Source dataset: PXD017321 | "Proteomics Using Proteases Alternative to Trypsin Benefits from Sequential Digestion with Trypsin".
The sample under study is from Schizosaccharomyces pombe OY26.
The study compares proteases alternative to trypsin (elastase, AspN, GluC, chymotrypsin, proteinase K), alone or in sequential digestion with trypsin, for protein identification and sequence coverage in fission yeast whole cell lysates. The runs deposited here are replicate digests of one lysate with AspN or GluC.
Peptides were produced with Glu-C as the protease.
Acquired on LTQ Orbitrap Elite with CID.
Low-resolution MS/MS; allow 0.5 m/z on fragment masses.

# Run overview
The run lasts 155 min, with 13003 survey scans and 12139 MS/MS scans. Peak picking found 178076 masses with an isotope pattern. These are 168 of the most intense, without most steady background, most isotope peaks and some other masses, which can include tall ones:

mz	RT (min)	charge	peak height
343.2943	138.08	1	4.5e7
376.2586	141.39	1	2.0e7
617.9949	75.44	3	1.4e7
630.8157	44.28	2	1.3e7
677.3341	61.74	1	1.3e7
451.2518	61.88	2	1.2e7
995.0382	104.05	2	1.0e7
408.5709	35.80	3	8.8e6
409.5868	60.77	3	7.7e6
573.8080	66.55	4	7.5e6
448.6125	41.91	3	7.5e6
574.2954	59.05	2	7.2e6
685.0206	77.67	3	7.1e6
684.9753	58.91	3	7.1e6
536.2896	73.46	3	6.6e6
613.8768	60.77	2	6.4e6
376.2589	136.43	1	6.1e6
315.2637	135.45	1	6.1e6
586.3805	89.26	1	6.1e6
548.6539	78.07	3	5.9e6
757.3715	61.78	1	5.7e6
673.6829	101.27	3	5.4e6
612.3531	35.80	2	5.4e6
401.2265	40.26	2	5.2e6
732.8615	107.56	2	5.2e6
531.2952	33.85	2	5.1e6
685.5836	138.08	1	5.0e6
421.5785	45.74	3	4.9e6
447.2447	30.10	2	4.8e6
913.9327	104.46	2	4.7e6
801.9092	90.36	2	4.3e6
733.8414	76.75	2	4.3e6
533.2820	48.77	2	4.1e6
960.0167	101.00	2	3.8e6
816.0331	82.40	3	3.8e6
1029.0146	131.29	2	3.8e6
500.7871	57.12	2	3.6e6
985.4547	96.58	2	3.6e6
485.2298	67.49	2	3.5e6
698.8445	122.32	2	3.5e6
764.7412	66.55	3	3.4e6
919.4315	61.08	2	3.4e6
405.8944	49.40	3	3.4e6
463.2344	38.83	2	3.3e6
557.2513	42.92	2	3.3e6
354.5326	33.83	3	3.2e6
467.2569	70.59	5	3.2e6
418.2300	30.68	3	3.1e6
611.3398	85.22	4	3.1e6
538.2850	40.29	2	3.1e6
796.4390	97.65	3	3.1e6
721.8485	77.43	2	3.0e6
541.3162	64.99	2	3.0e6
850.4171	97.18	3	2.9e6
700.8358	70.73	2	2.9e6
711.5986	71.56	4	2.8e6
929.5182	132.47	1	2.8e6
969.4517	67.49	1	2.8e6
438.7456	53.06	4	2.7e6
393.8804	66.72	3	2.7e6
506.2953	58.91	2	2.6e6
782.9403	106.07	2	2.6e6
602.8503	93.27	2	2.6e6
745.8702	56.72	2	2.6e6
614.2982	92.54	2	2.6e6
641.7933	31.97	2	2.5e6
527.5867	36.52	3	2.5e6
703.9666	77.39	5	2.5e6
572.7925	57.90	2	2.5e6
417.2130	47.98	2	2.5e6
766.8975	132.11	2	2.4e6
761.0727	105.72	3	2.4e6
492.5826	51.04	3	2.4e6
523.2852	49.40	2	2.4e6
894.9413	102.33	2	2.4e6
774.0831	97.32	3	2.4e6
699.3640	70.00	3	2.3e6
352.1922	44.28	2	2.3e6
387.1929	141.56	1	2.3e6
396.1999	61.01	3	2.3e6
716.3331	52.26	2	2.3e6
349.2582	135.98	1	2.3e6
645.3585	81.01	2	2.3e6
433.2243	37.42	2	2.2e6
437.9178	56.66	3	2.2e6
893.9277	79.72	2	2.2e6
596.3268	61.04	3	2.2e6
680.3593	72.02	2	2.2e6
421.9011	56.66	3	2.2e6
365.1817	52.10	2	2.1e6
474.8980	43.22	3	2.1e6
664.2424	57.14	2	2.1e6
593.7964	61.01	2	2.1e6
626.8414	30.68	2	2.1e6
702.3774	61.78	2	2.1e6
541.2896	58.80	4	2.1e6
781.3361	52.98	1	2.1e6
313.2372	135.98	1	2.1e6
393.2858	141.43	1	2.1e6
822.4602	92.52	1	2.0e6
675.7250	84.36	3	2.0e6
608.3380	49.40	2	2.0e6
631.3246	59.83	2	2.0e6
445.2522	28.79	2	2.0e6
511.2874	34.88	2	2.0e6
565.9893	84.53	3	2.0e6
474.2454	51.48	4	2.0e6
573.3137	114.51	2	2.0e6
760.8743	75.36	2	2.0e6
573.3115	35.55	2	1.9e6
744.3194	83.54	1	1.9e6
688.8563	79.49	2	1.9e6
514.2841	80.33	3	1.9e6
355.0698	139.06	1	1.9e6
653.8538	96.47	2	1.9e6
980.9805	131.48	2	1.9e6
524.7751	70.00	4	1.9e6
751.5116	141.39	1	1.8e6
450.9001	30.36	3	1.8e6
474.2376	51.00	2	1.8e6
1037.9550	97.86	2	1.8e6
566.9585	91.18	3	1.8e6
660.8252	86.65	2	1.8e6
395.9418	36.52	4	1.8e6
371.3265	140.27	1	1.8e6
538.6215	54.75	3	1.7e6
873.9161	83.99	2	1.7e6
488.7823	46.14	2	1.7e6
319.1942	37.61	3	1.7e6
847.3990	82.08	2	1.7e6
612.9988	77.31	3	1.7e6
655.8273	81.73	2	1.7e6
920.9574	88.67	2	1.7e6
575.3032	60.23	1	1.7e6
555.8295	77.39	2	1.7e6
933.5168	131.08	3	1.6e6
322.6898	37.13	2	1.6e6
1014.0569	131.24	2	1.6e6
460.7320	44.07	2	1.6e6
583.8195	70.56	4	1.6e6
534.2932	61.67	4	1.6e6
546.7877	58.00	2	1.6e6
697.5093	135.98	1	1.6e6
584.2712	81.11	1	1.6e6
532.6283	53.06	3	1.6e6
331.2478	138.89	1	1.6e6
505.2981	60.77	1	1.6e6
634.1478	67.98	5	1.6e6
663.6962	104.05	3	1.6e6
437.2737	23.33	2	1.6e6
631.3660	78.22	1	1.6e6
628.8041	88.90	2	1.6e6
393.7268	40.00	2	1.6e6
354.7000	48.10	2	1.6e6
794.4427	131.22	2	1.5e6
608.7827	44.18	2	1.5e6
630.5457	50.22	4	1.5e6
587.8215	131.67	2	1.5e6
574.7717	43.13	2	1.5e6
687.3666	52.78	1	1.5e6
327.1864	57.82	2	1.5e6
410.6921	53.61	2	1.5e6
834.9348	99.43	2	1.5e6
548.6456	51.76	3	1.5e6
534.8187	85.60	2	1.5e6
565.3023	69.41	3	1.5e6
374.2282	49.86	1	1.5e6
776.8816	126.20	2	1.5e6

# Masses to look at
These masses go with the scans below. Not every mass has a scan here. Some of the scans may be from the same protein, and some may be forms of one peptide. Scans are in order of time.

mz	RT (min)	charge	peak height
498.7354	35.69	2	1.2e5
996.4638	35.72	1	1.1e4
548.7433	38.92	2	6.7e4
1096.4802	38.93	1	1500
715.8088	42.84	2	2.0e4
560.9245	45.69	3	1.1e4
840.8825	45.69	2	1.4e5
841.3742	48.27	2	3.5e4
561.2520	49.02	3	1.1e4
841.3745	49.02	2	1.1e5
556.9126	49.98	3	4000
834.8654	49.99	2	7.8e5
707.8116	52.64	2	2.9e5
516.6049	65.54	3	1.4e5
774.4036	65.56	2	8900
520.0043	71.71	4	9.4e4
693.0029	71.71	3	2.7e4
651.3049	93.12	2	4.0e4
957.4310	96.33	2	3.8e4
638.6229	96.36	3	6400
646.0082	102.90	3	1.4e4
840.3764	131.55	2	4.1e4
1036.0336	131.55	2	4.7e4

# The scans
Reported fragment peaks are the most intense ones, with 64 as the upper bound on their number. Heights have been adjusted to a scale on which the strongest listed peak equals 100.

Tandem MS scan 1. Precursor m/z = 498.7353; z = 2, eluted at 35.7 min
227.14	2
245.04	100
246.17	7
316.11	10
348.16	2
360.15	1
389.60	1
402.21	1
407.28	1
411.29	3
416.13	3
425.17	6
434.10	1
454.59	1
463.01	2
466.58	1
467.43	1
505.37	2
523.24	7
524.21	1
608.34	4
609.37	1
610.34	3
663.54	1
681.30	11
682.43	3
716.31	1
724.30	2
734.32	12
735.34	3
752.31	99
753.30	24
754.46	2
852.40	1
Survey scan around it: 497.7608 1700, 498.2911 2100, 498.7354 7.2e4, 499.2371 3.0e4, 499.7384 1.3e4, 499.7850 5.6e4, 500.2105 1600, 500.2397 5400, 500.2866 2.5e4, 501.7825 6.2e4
Fragment ions: y2 +PE 245.04 | y3 +A 316.11 | b5 523.24 | b6 +S 610.34 | b7 +A 681.30 | b8 +A 752.31 | b9²⁺ +P 425.17 | b5-H2O 505.37 | b8-H2O 734.32 | b5 13C 524.21 | b7 13C 682.43 | b8 13C 753.30
Interpretation: GSKSYSAAPE - 99%
Source protein: Pre-mRNA-splicing factor srp2 (srp2, P78814)

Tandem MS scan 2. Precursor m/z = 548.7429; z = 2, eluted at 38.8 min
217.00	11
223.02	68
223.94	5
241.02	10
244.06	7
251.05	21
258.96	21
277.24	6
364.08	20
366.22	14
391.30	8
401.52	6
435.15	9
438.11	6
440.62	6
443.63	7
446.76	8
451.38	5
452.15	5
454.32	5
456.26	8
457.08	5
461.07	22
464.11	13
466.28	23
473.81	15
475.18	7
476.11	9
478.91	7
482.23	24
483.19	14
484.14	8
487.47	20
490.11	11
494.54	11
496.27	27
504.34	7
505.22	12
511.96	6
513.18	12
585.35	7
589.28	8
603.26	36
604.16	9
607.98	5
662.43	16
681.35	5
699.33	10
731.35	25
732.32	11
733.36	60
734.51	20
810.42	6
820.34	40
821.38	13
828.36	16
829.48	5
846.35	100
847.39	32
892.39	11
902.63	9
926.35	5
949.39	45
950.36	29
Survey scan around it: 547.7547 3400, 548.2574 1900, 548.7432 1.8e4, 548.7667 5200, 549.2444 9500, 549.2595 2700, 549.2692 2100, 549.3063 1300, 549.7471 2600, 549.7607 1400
Fragment ions: y3 +SEE 364.08 | y4 +A 435.15 | y6 +PA 603.26 | y7 +K 731.35 | y8 +D 846.35 | y9²⁺ +Y 505.22 | b2 +SY 251.05 | b6 662.43 | b7 +A 733.36 | b8 +S 820.34 | b9 +E 949.39 | y6-H2O 585.35 | y8-H2O 828.36 | b4-H2O 476.11 | a2 223.02 | b3 or y7²⁺ 366.22 | a4 or b9-H2O²⁺ 466.28 | y6 13C 604.16 | y7 13C 732.32 | b7 13C 734.51 | b8 13C 821.38 | y8-H2O 13C 829.48 | y8 13C 847.39 | b9 13C 950.36
Interpretation: SYDKPAASEE - 99%
Source protein: Pre-mRNA-splicing factor srp2 (srp2, P78814)

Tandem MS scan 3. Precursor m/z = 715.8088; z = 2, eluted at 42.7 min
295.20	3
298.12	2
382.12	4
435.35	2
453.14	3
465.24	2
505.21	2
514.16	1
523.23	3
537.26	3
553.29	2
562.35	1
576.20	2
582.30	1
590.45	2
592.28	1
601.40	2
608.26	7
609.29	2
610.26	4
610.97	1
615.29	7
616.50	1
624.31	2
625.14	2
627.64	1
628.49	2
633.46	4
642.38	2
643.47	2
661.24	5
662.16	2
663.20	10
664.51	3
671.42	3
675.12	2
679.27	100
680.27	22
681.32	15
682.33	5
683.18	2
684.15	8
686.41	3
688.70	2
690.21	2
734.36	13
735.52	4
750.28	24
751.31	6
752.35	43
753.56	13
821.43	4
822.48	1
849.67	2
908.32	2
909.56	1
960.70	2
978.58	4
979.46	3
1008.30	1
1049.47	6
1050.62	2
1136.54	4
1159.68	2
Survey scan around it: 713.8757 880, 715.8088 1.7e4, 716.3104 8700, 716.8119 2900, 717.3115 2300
Compared with scan 1, the neutral mass is about 434.15 Da heavier. The peaks in common include that scan's b5, b6, b7 and b8. Shifted by that mass: that scan's y2 to 679.27 (y6 here), y3 to 750.28 (y7 here).
Fragment ions: y2 +M[+15.9949]E 295.20 | y3 +S 382.12 | y4 +A 453.14 | y6 +PE 679.27 | y7 +A 750.28 | y9 +SA 908.32 | b5 523.23 | b6 +S 610.26 | b7 +A 681.32 | b8 +A 752.35 | b10 +PE 978.58 | b11 +A 1049.47 | b12 +S 1136.54 | y6-H2O 661.24 | b7-H2O 663.20 | b8-H2O 734.36 | y6-H2O 13C 662.16 | y6 13C 680.27 | b7 13C 682.33 | b8-H2O 13C 735.52 | y7 13C 751.31 | b10 13C 979.46 | b11 13C 1050.62
Interpretation: GSKSYSAAPEASM[+15.9949]E - 99%
Source protein: Pre-mRNA-splicing factor srp2 (srp2, P78814)

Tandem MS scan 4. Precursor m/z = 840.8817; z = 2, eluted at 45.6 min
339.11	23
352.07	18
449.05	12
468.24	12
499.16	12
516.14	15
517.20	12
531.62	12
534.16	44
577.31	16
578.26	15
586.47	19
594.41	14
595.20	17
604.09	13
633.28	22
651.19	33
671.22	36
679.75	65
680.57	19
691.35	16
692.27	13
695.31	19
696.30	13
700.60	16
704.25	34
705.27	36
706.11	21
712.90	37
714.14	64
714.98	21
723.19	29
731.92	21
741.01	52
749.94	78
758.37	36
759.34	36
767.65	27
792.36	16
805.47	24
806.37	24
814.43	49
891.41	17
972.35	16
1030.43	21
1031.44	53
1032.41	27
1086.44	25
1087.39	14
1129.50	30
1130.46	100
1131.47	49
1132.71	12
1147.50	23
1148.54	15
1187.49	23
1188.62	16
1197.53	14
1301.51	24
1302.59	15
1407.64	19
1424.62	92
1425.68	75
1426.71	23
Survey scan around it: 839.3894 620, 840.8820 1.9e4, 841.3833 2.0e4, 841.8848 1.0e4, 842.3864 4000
Fragment ions: y6 534.16 | y7 +V 633.28 | y10 +HSD 972.35 | y11 +N 1086.44 | y14 +PLQ 1424.62 | y14²⁺ 712.90 | b5 595.20 | b10 1147.50 | y12-NH3 1197.53 | y14-NH3 1407.64 | b5-H2O 577.31 | b6-H2O 691.35 | b9-H2O 1030.43 | b10-H2O 1129.50 | b11-NH3 1187.49 | b12-NH3 1301.51 | y11 13C 1087.39 | b10 13C 1148.54 | b11-NH3 13C 1188.62 | b12-NH3 13C 1302.59 | y14 13C 1425.68
Interpretation: QQPLQNHSDVGNGSAE - 90%
Source protein: Pre-mRNA-splicing factor srp2 (srp2, P78814)

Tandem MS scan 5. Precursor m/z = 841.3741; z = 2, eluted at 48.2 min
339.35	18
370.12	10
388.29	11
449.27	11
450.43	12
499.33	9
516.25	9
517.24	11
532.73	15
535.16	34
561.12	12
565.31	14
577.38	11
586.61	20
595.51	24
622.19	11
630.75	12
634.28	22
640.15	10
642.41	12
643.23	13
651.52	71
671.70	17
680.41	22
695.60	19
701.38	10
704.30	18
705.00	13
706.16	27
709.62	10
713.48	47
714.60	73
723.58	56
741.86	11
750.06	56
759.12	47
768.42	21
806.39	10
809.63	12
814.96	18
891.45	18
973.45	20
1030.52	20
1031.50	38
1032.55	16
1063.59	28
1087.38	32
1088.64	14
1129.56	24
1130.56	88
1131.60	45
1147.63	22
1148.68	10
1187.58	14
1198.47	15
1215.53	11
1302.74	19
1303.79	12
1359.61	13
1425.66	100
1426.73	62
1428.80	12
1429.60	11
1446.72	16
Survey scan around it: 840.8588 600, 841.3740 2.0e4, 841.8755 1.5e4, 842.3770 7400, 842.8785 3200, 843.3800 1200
Fragment ions: y6 535.16 | y7 +V 634.28 | y10 +HSD 973.45 | y11 +N 1087.38 | y12 +Q 1215.53 | y14 +PL 1425.66 | y14²⁺ 713.48 | b5 595.51 | b6 +N 709.62 | b10 1147.63 | y6-H2O 517.24 | y12-NH3 1198.47 | b4-H2O 449.27 | b4-NH3 450.43 | b5-H2O 577.38 | b9-H2O 1030.52 | b9-NH3 1031.50 | b10-H2O 1129.56 | b10-NH3 1130.56 | b11-NH3 1187.58 | b13-NH3 1359.61 | b14-NH3 1446.72 | b9-NH3 13C 1032.55 | b10-NH3 13C 1131.60 | b10 13C 1148.68 | y14 13C 1426.73
Interpretation: QQPLQNHSDVGN[+0.9840]GSAE - 85%; none of these - 15%
Source protein: Pre-mRNA-splicing factor srp2 (srp2, P78814)

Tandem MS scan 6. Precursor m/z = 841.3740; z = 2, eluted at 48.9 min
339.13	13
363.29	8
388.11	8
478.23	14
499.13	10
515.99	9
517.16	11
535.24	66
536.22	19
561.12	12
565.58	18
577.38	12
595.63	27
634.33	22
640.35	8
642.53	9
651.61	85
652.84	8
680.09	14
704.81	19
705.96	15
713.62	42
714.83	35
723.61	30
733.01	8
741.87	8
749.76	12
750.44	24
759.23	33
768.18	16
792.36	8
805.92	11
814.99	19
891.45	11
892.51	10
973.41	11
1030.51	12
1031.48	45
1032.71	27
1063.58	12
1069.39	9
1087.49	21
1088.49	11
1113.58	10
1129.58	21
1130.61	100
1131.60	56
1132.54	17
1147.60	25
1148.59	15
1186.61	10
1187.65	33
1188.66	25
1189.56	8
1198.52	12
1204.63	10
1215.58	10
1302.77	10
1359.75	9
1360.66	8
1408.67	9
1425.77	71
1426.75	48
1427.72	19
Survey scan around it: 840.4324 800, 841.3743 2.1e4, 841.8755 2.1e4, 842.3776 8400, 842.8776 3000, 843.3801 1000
The same precursor as scan 5. Recurring here: scan 5's b10, y6, y7, y10, y11, y12, y14 and y14²⁺.
Fragment ions: y4 363.29 | y5 +N[+0.9840] 478.23 | y6 +G 535.24 | y7 +V 634.33 | y10 +HSD 973.41 | y11 +N 1087.49 | y12 +Q 1215.58 | y14 +PL 1425.77 | y14²⁺ 713.62 | b10 1147.60 | b11 +G 1204.63 | y12-NH3 1198.52 | y14-NH3 1408.67 | b5-H2O 577.38 | b9-H2O 1030.51 | b9-NH3 1031.48 | b10-H2O 1129.58 | b10-NH3 1130.61 | b11-H2O 1186.61 | y6 13C 536.22 | y11 13C 1088.49 | b10-NH3 13C 1131.60 | b10 13C 1148.59 | y14 13C 1426.75
Interpretation: QQPLQNHSDVGN[+0.9840]GSAE - 98%
Source protein: Pre-mRNA-splicing factor srp2 (srp2, P78814)

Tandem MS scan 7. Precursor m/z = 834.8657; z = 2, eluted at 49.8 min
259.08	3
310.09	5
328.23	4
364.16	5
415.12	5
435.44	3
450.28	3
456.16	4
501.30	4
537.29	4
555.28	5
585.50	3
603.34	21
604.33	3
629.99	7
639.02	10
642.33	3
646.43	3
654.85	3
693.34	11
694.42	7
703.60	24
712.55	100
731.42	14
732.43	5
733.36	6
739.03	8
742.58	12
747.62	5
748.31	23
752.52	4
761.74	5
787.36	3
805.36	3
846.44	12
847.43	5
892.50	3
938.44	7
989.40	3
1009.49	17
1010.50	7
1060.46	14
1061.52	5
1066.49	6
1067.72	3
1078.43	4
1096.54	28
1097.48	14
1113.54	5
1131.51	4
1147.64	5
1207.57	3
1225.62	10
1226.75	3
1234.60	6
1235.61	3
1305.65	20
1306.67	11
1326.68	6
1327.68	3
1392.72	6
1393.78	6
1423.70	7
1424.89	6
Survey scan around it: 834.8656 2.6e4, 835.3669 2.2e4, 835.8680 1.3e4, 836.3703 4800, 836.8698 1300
Against scan 2, this peptide measures about 572.25 Da heavier. Recurring here: that scan's y3, y6, y7 and y8. Shifted by that mass: that scan's b6 to 1234.60 (b12 here), b7 to 1305.65 (b13 here), b8 to 1392.72 (b14 here).
Fragment ions: y3 +SEE 364.16 | y6 +PAA 603.34 | y7 +K 731.42 | y8 +D 846.44 | y9 +Y 1009.49 | y10 +S 1096.54 | y11 +E 1225.62 | y12 +T 1326.68 | y13 +P 1423.70 | y13²⁺ 712.55 | y14²⁺ +A 748.31 | b9 938.44 | b10 +K 1066.49 | b12 +PA 1234.60 | b13 +A 1305.65 | b14 +S 1392.72 | y2-H2O 259.08 | y10-H2O 1078.43 | y11-H2O 1207.57 | y13-H2O²⁺ 703.60 | y14-H2O²⁺ 739.03 | b6-H2O 555.28 | b7-H2O 642.33 | b8-H2O 805.36 | y6 13C 604.33 | y7 13C 732.43 | y8 13C 847.43 | y9 13C 1010.50 | y10 13C 1097.48 | y11 13C 1226.75 | b12 13C 1235.61 | b13 13C 1306.67 | y12 13C 1327.68 | b14 13C 1393.78 | y13 13C 1424.89
Interpretation: SSAPTESYDKPAASEE - 99%
Source protein: Pre-mRNA-splicing factor srp2 (srp2, P78814)

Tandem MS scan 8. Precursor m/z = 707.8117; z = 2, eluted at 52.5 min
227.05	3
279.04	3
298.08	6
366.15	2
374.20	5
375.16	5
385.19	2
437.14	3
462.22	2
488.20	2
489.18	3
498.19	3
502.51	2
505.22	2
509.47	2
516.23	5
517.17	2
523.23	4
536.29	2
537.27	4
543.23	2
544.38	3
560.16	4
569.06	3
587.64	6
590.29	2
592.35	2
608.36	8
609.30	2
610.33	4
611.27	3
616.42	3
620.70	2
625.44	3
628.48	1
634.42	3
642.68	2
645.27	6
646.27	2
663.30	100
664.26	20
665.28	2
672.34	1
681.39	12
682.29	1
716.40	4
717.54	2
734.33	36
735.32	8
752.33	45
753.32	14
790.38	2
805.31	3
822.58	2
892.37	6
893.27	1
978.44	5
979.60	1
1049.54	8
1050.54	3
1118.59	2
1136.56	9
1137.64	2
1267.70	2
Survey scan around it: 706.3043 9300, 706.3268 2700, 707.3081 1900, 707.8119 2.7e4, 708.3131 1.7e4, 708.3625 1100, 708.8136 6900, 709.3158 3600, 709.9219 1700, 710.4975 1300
Against scan 3, the neutral mass is about 15.99 Da lighter. Recurring here: scan 3's b5, b6, b7, b8, b10, b11 and b12. Moved by the same mass: scan 3's y2 to 279.04, y3 to 366.15, y4 to 437.14, y6 to 663.30, y7 to 734.33.
Fragment ions: y2 +ME 279.04 | y3 +S 366.15 | y4 +A 437.14 | y6 +PE 663.30 | y7 +A 734.33 | y8 +A 805.31 | y9 +S 892.37 | b5 523.23 | b6 +S 610.33 | b7 +A 681.39 | b8 +A 752.33 | b10 +PE 978.44 | b11 +A 1049.54 | b12 +S 1136.56 | b13 +M 1267.70 | y6-H2O 645.27 | y7-H2O 716.40 | b5-H2O 505.22 | y6-H2O 13C 646.27 | y6 13C 664.26 | b7 13C 682.29 | y7-H2O 13C 717.54 | b8 13C 753.32 | y9 13C 893.27 | b10 13C 979.60 | b11 13C 1050.54 | b12 13C 1137.64
Interpretation: GSKSYSAAPEASME - 99%
Source protein: Pre-mRNA-splicing factor srp2 (srp2, P78814)

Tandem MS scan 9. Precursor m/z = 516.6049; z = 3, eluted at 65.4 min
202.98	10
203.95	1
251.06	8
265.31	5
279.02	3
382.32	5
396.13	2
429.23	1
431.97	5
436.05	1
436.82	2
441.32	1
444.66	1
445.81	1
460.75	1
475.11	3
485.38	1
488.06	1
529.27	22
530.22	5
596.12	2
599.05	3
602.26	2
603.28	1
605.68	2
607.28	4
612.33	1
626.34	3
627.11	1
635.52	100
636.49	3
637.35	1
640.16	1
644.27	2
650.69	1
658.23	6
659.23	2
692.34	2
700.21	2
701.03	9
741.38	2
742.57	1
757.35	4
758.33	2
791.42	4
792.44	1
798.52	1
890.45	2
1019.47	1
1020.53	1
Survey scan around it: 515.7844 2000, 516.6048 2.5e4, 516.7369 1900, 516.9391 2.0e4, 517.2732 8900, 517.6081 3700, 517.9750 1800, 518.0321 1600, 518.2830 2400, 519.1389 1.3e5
Fragment ions: y5 529.27 | y5²⁺ 265.31 | y6 +E 658.23 | y7 +V 757.35 | y11²⁺ 607.28 | y12²⁺ +G 635.52 | b2 +FM 279.02 | b7 791.42 | b8 +V 890.45 | b9 +E 1019.47 | y12-H2O²⁺ 626.34 | a2 251.06 | b13²⁺ or y13²⁺ 701.03 | y5 13C 530.22 | y6 13C 659.23 | y7 13C 758.33 | b7 13C 792.44 | b9 13C 1020.53
Interpretation: FMGSRIVVEPARGE - 99%
Source protein: Pre-mRNA-splicing factor srp2 (srp2, P78814)

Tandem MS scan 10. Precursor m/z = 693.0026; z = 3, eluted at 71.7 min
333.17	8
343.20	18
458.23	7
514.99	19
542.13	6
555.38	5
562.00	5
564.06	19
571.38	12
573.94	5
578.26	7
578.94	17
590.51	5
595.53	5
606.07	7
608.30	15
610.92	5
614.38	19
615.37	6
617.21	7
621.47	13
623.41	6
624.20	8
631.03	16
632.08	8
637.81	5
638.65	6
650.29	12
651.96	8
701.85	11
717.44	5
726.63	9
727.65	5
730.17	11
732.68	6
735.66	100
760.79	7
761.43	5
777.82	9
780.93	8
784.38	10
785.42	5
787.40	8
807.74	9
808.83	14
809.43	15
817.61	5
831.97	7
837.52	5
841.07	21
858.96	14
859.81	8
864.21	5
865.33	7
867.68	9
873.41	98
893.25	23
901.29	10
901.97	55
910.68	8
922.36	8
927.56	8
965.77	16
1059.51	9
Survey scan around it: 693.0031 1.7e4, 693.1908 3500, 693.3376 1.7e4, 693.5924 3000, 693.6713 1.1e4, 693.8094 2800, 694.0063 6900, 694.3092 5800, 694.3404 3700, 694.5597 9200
Fragment ions: y3 +GKE 333.17 | y5 +FQ 608.30 | y7 +ND 837.52 | y14²⁺ 831.97 | y15²⁺ +A 867.68 | y15³⁺ 578.94 | b9²⁺ 514.99 | b13²⁺ 735.66 | b14²⁺ +F 808.83 | b15²⁺ +Q 873.41 | b16²⁺ +G 901.29 | b17²⁺ +K 965.77 | b5 or b10²⁺ 571.38
Interpretation: VEDARDARDIVNDFQGKE - 99%
Source protein: Pre-mRNA-splicing factor srp2 (srp2, P78814)

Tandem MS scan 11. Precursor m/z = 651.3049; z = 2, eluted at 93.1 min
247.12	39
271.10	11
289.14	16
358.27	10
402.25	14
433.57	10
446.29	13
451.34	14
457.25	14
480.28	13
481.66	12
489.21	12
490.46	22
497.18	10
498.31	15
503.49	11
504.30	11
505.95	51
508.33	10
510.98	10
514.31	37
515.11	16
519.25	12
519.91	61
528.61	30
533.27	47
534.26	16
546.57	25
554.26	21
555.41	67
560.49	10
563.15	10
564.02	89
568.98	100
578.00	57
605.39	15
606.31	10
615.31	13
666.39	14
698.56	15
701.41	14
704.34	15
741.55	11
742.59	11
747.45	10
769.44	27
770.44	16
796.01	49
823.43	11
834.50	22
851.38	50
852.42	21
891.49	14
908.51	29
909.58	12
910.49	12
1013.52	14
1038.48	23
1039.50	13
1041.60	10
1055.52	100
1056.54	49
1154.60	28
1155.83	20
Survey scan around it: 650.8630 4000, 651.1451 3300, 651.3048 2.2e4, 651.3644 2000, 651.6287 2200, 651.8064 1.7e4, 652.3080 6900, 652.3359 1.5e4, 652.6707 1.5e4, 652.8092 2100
Fragment ions: y2 +VE 247.12 | y4 +GF 451.34 | y7 +NGF 769.44 | y9 +LM 1013.52 | b2 +C[+57.0215]K 289.14 | b3 +L 402.25 | b4 +M 533.27 | b6 +NG 704.34 | b7 +F 851.38 | b8 +G 908.51 | b9 +F 1055.52 | b10 +V 1154.60 | b10²⁺ 578.00 | b2-H2O 271.10 | b8-NH3 891.49 | b9-NH3 1038.48 | a7 823.43 | b4 13C 534.26 | y7 13C 770.44 | b7 13C 852.42 | b8 13C 909.58 | b9-NH3 13C 1039.50 | b9 13C 1056.54
Interpretation: C[+57.0215]KLMNGFGFVE - 99%
Source protein: Pre-mRNA-splicing factor srp2 (srp2, P78814)

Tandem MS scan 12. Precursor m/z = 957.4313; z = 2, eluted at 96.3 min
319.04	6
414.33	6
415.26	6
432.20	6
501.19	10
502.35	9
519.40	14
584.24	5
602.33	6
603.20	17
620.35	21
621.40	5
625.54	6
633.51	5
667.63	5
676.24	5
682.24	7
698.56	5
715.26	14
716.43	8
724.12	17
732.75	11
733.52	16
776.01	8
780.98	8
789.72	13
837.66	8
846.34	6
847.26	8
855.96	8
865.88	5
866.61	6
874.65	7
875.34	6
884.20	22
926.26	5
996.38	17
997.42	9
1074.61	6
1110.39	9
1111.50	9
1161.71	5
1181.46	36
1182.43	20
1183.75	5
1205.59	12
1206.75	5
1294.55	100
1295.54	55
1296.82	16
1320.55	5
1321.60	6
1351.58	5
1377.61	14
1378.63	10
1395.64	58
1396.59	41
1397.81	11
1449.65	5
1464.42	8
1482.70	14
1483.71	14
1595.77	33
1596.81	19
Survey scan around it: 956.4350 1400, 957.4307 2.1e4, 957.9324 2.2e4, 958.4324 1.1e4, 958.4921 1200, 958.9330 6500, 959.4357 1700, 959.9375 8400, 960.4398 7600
Fragment ions: y3 +NGE 319.04 | y4 +L 432.20 | y5 +S 519.40 | y6 +T 620.35 | y7 +L 733.52 | y10 +RNA 1074.61 | y11 +M 1205.59 | y12 +D 1320.55 | y13 +E 1449.65 | b8 996.38 | b9 +N 1110.39 | b10 +A 1181.46 | b11 +L 1294.55 | b12 +T 1395.64 | b13 +S 1482.70 | b14 +L 1595.77 | y4-H2O 414.33 | y4-NH3 415.26 | y5-H2O 501.19 | y6-H2O 602.33 | y14-H2O²⁺ 780.98 | b12-H2O 1377.61 | y6-NH3 or y11²⁺ 603.20 | y16²⁺ or b16²⁺ 884.20 | y6 13C 621.40 | b8 13C 997.42 | b10 13C 1182.43 | y11 13C 1206.75 | b11 13C 1295.54 | b12 13C 1396.59 | b13 13C 1483.71 | b14 13C 1596.81
Interpretation: FSTEEDMRNALTSLNGE - 99%
Source protein: Pre-mRNA-splicing factor srp2 (srp2, P78814)

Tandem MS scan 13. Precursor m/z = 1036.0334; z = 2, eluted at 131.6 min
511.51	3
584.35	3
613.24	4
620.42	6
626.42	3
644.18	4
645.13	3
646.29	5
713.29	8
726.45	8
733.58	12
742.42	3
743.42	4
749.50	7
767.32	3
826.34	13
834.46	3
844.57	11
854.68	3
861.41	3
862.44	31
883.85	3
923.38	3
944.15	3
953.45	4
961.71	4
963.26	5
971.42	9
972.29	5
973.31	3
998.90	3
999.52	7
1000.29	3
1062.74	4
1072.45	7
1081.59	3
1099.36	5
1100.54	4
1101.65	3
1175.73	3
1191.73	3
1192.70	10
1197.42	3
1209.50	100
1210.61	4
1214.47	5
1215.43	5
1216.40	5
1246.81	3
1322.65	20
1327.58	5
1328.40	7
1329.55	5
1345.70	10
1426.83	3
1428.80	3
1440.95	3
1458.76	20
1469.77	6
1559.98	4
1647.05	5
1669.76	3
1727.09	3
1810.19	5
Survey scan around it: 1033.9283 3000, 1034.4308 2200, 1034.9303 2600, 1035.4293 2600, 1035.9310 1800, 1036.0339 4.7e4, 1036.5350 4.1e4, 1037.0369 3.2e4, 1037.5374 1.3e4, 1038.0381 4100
Fragment ions: y5 613.24 | y6 +I 726.45 | y9 +SSV 999.52 | y11 +PL 1209.50 | y12 +L 1322.65 | y13 +F 1469.77 | y18²⁺ 971.42 | b7 749.50 | b8 +L 862.44 | b10 +PL 1072.45 | b12 +SS 1246.81 | b13 +V 1345.70 | b14 +I 1458.76 | b15 +T 1559.98 | b16 +S 1647.05 | y11-H2O 1191.73 | y11-NH3 1192.70 | b6-H2O 584.35 | b8-H2O 844.57 | b13-H2O 1327.58 | b14-H2O 1440.95 | a8 834.46 | y11 13C 1210.61
Interpretation: [+42.0106]-SSKSGLFLPLSSVITSYNE - 99%
Source protein: Probable dolichyl-diphosphooligosaccharide--protein glycosyltransferase subunit ost2 (ost2, O14238)

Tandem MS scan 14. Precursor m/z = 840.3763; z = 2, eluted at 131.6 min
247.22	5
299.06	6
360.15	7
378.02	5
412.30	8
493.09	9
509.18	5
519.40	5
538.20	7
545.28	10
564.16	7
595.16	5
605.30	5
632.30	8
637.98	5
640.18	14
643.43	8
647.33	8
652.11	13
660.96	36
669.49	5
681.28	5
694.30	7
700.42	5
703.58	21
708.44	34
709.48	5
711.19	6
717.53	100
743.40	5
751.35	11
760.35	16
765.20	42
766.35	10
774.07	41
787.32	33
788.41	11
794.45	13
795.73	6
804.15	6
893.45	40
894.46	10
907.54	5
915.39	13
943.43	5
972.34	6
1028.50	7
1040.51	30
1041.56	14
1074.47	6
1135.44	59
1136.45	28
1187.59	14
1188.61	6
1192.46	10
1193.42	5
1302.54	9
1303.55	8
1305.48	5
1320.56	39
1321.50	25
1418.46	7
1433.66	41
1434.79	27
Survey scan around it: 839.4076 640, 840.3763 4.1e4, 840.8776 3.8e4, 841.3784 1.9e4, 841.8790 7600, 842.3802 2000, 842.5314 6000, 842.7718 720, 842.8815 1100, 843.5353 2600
Fragment ions: y5 545.28 | y6 +Y 708.44 | y7 +G 765.20 | y8 +K 893.45 | y9 +F 1040.51 | y10 +F 1187.59 | y12 +MD 1433.66 | b3 +DMM 378.02 | b4 +D 493.09 | b5 +F 640.18 | b6 +F 787.32 | b7 +K 915.39 | b8 +G 972.34 | b9 +Y 1135.44 | b10 +G 1192.46 | b11 +Q 1320.56 | b11²⁺ 660.96 | y12²⁺ or b12²⁺ 717.53 | b13²⁺ or y13-H2O²⁺ 774.07 | y11 or b11-H2O 1302.54 | y6 13C 709.48 | y7 13C 766.35 | b6 13C 788.41 | y8 13C 894.46 | y9 13C 1041.56 | b9 13C 1136.45 | y10 13C 1188.61 | b10 13C 1193.42 | b11 13C 1321.50 | y12 13C 1434.79
Interpretation: DMMDFFKGYGQILD - 99%
Source protein: Pre-mRNA-splicing factor srp2 (srp2, P78814)

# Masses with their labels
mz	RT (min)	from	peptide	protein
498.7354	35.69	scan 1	GSKSYSAAPE	srp2
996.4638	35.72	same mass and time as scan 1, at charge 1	GSKSYSAAPE	srp2
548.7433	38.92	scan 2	SYDKPAASEE	srp2
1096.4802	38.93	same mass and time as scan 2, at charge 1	SYDKPAASEE	srp2
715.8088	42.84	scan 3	GSKSYSAAPEASM[+15.9949]E	srp2
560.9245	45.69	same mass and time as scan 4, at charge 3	QQPLQNHSDVGNGSAE	srp2
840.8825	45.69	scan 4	QQPLQNHSDVGNGSAE	srp2
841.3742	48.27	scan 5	QQPLQNHSDVGN[+0.9840]GSAE	srp2
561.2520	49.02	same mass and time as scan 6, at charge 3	QQPLQNHSDVGN[+0.9840]GSAE	srp2
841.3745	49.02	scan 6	QQPLQNHSDVGN[+0.9840]GSAE	srp2
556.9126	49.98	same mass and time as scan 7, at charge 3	SSAPTESYDKPAASEE	srp2
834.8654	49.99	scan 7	SSAPTESYDKPAASEE	srp2
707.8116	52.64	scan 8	GSKSYSAAPEASME	srp2
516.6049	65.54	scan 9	FMGSRIVVEPARGE	srp2
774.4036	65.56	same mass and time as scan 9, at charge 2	FMGSRIVVEPARGE	srp2
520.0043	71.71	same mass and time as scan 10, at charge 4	VEDARDARDIVNDFQGKE	srp2
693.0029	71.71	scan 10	VEDARDARDIVNDFQGKE	srp2
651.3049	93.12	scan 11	C[+57.0215]KLMNGFGFVE	srp2
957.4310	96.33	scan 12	FSTEEDMRNALTSLNGE	srp2
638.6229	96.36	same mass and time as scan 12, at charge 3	FSTEEDMRNALTSLNGE	srp2
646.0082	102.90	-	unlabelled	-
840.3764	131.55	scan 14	DMMDFFKGYGQILD	srp2
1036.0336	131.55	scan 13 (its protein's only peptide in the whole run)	[+42.0106]-SSKSGLFLPLSSVITSYNE	ost2 (rests on one peptide)

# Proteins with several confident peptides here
- Scans 1, 2, 3, 4, 5, 6, 7, 8, 9, 10, 11, 12 and 14: 10 peptides of Pre-mRNA-splicing factor srp2 (srp2, P78814). These scans cover residues 19-75, 141-157 and 313-358 of its 365 residues.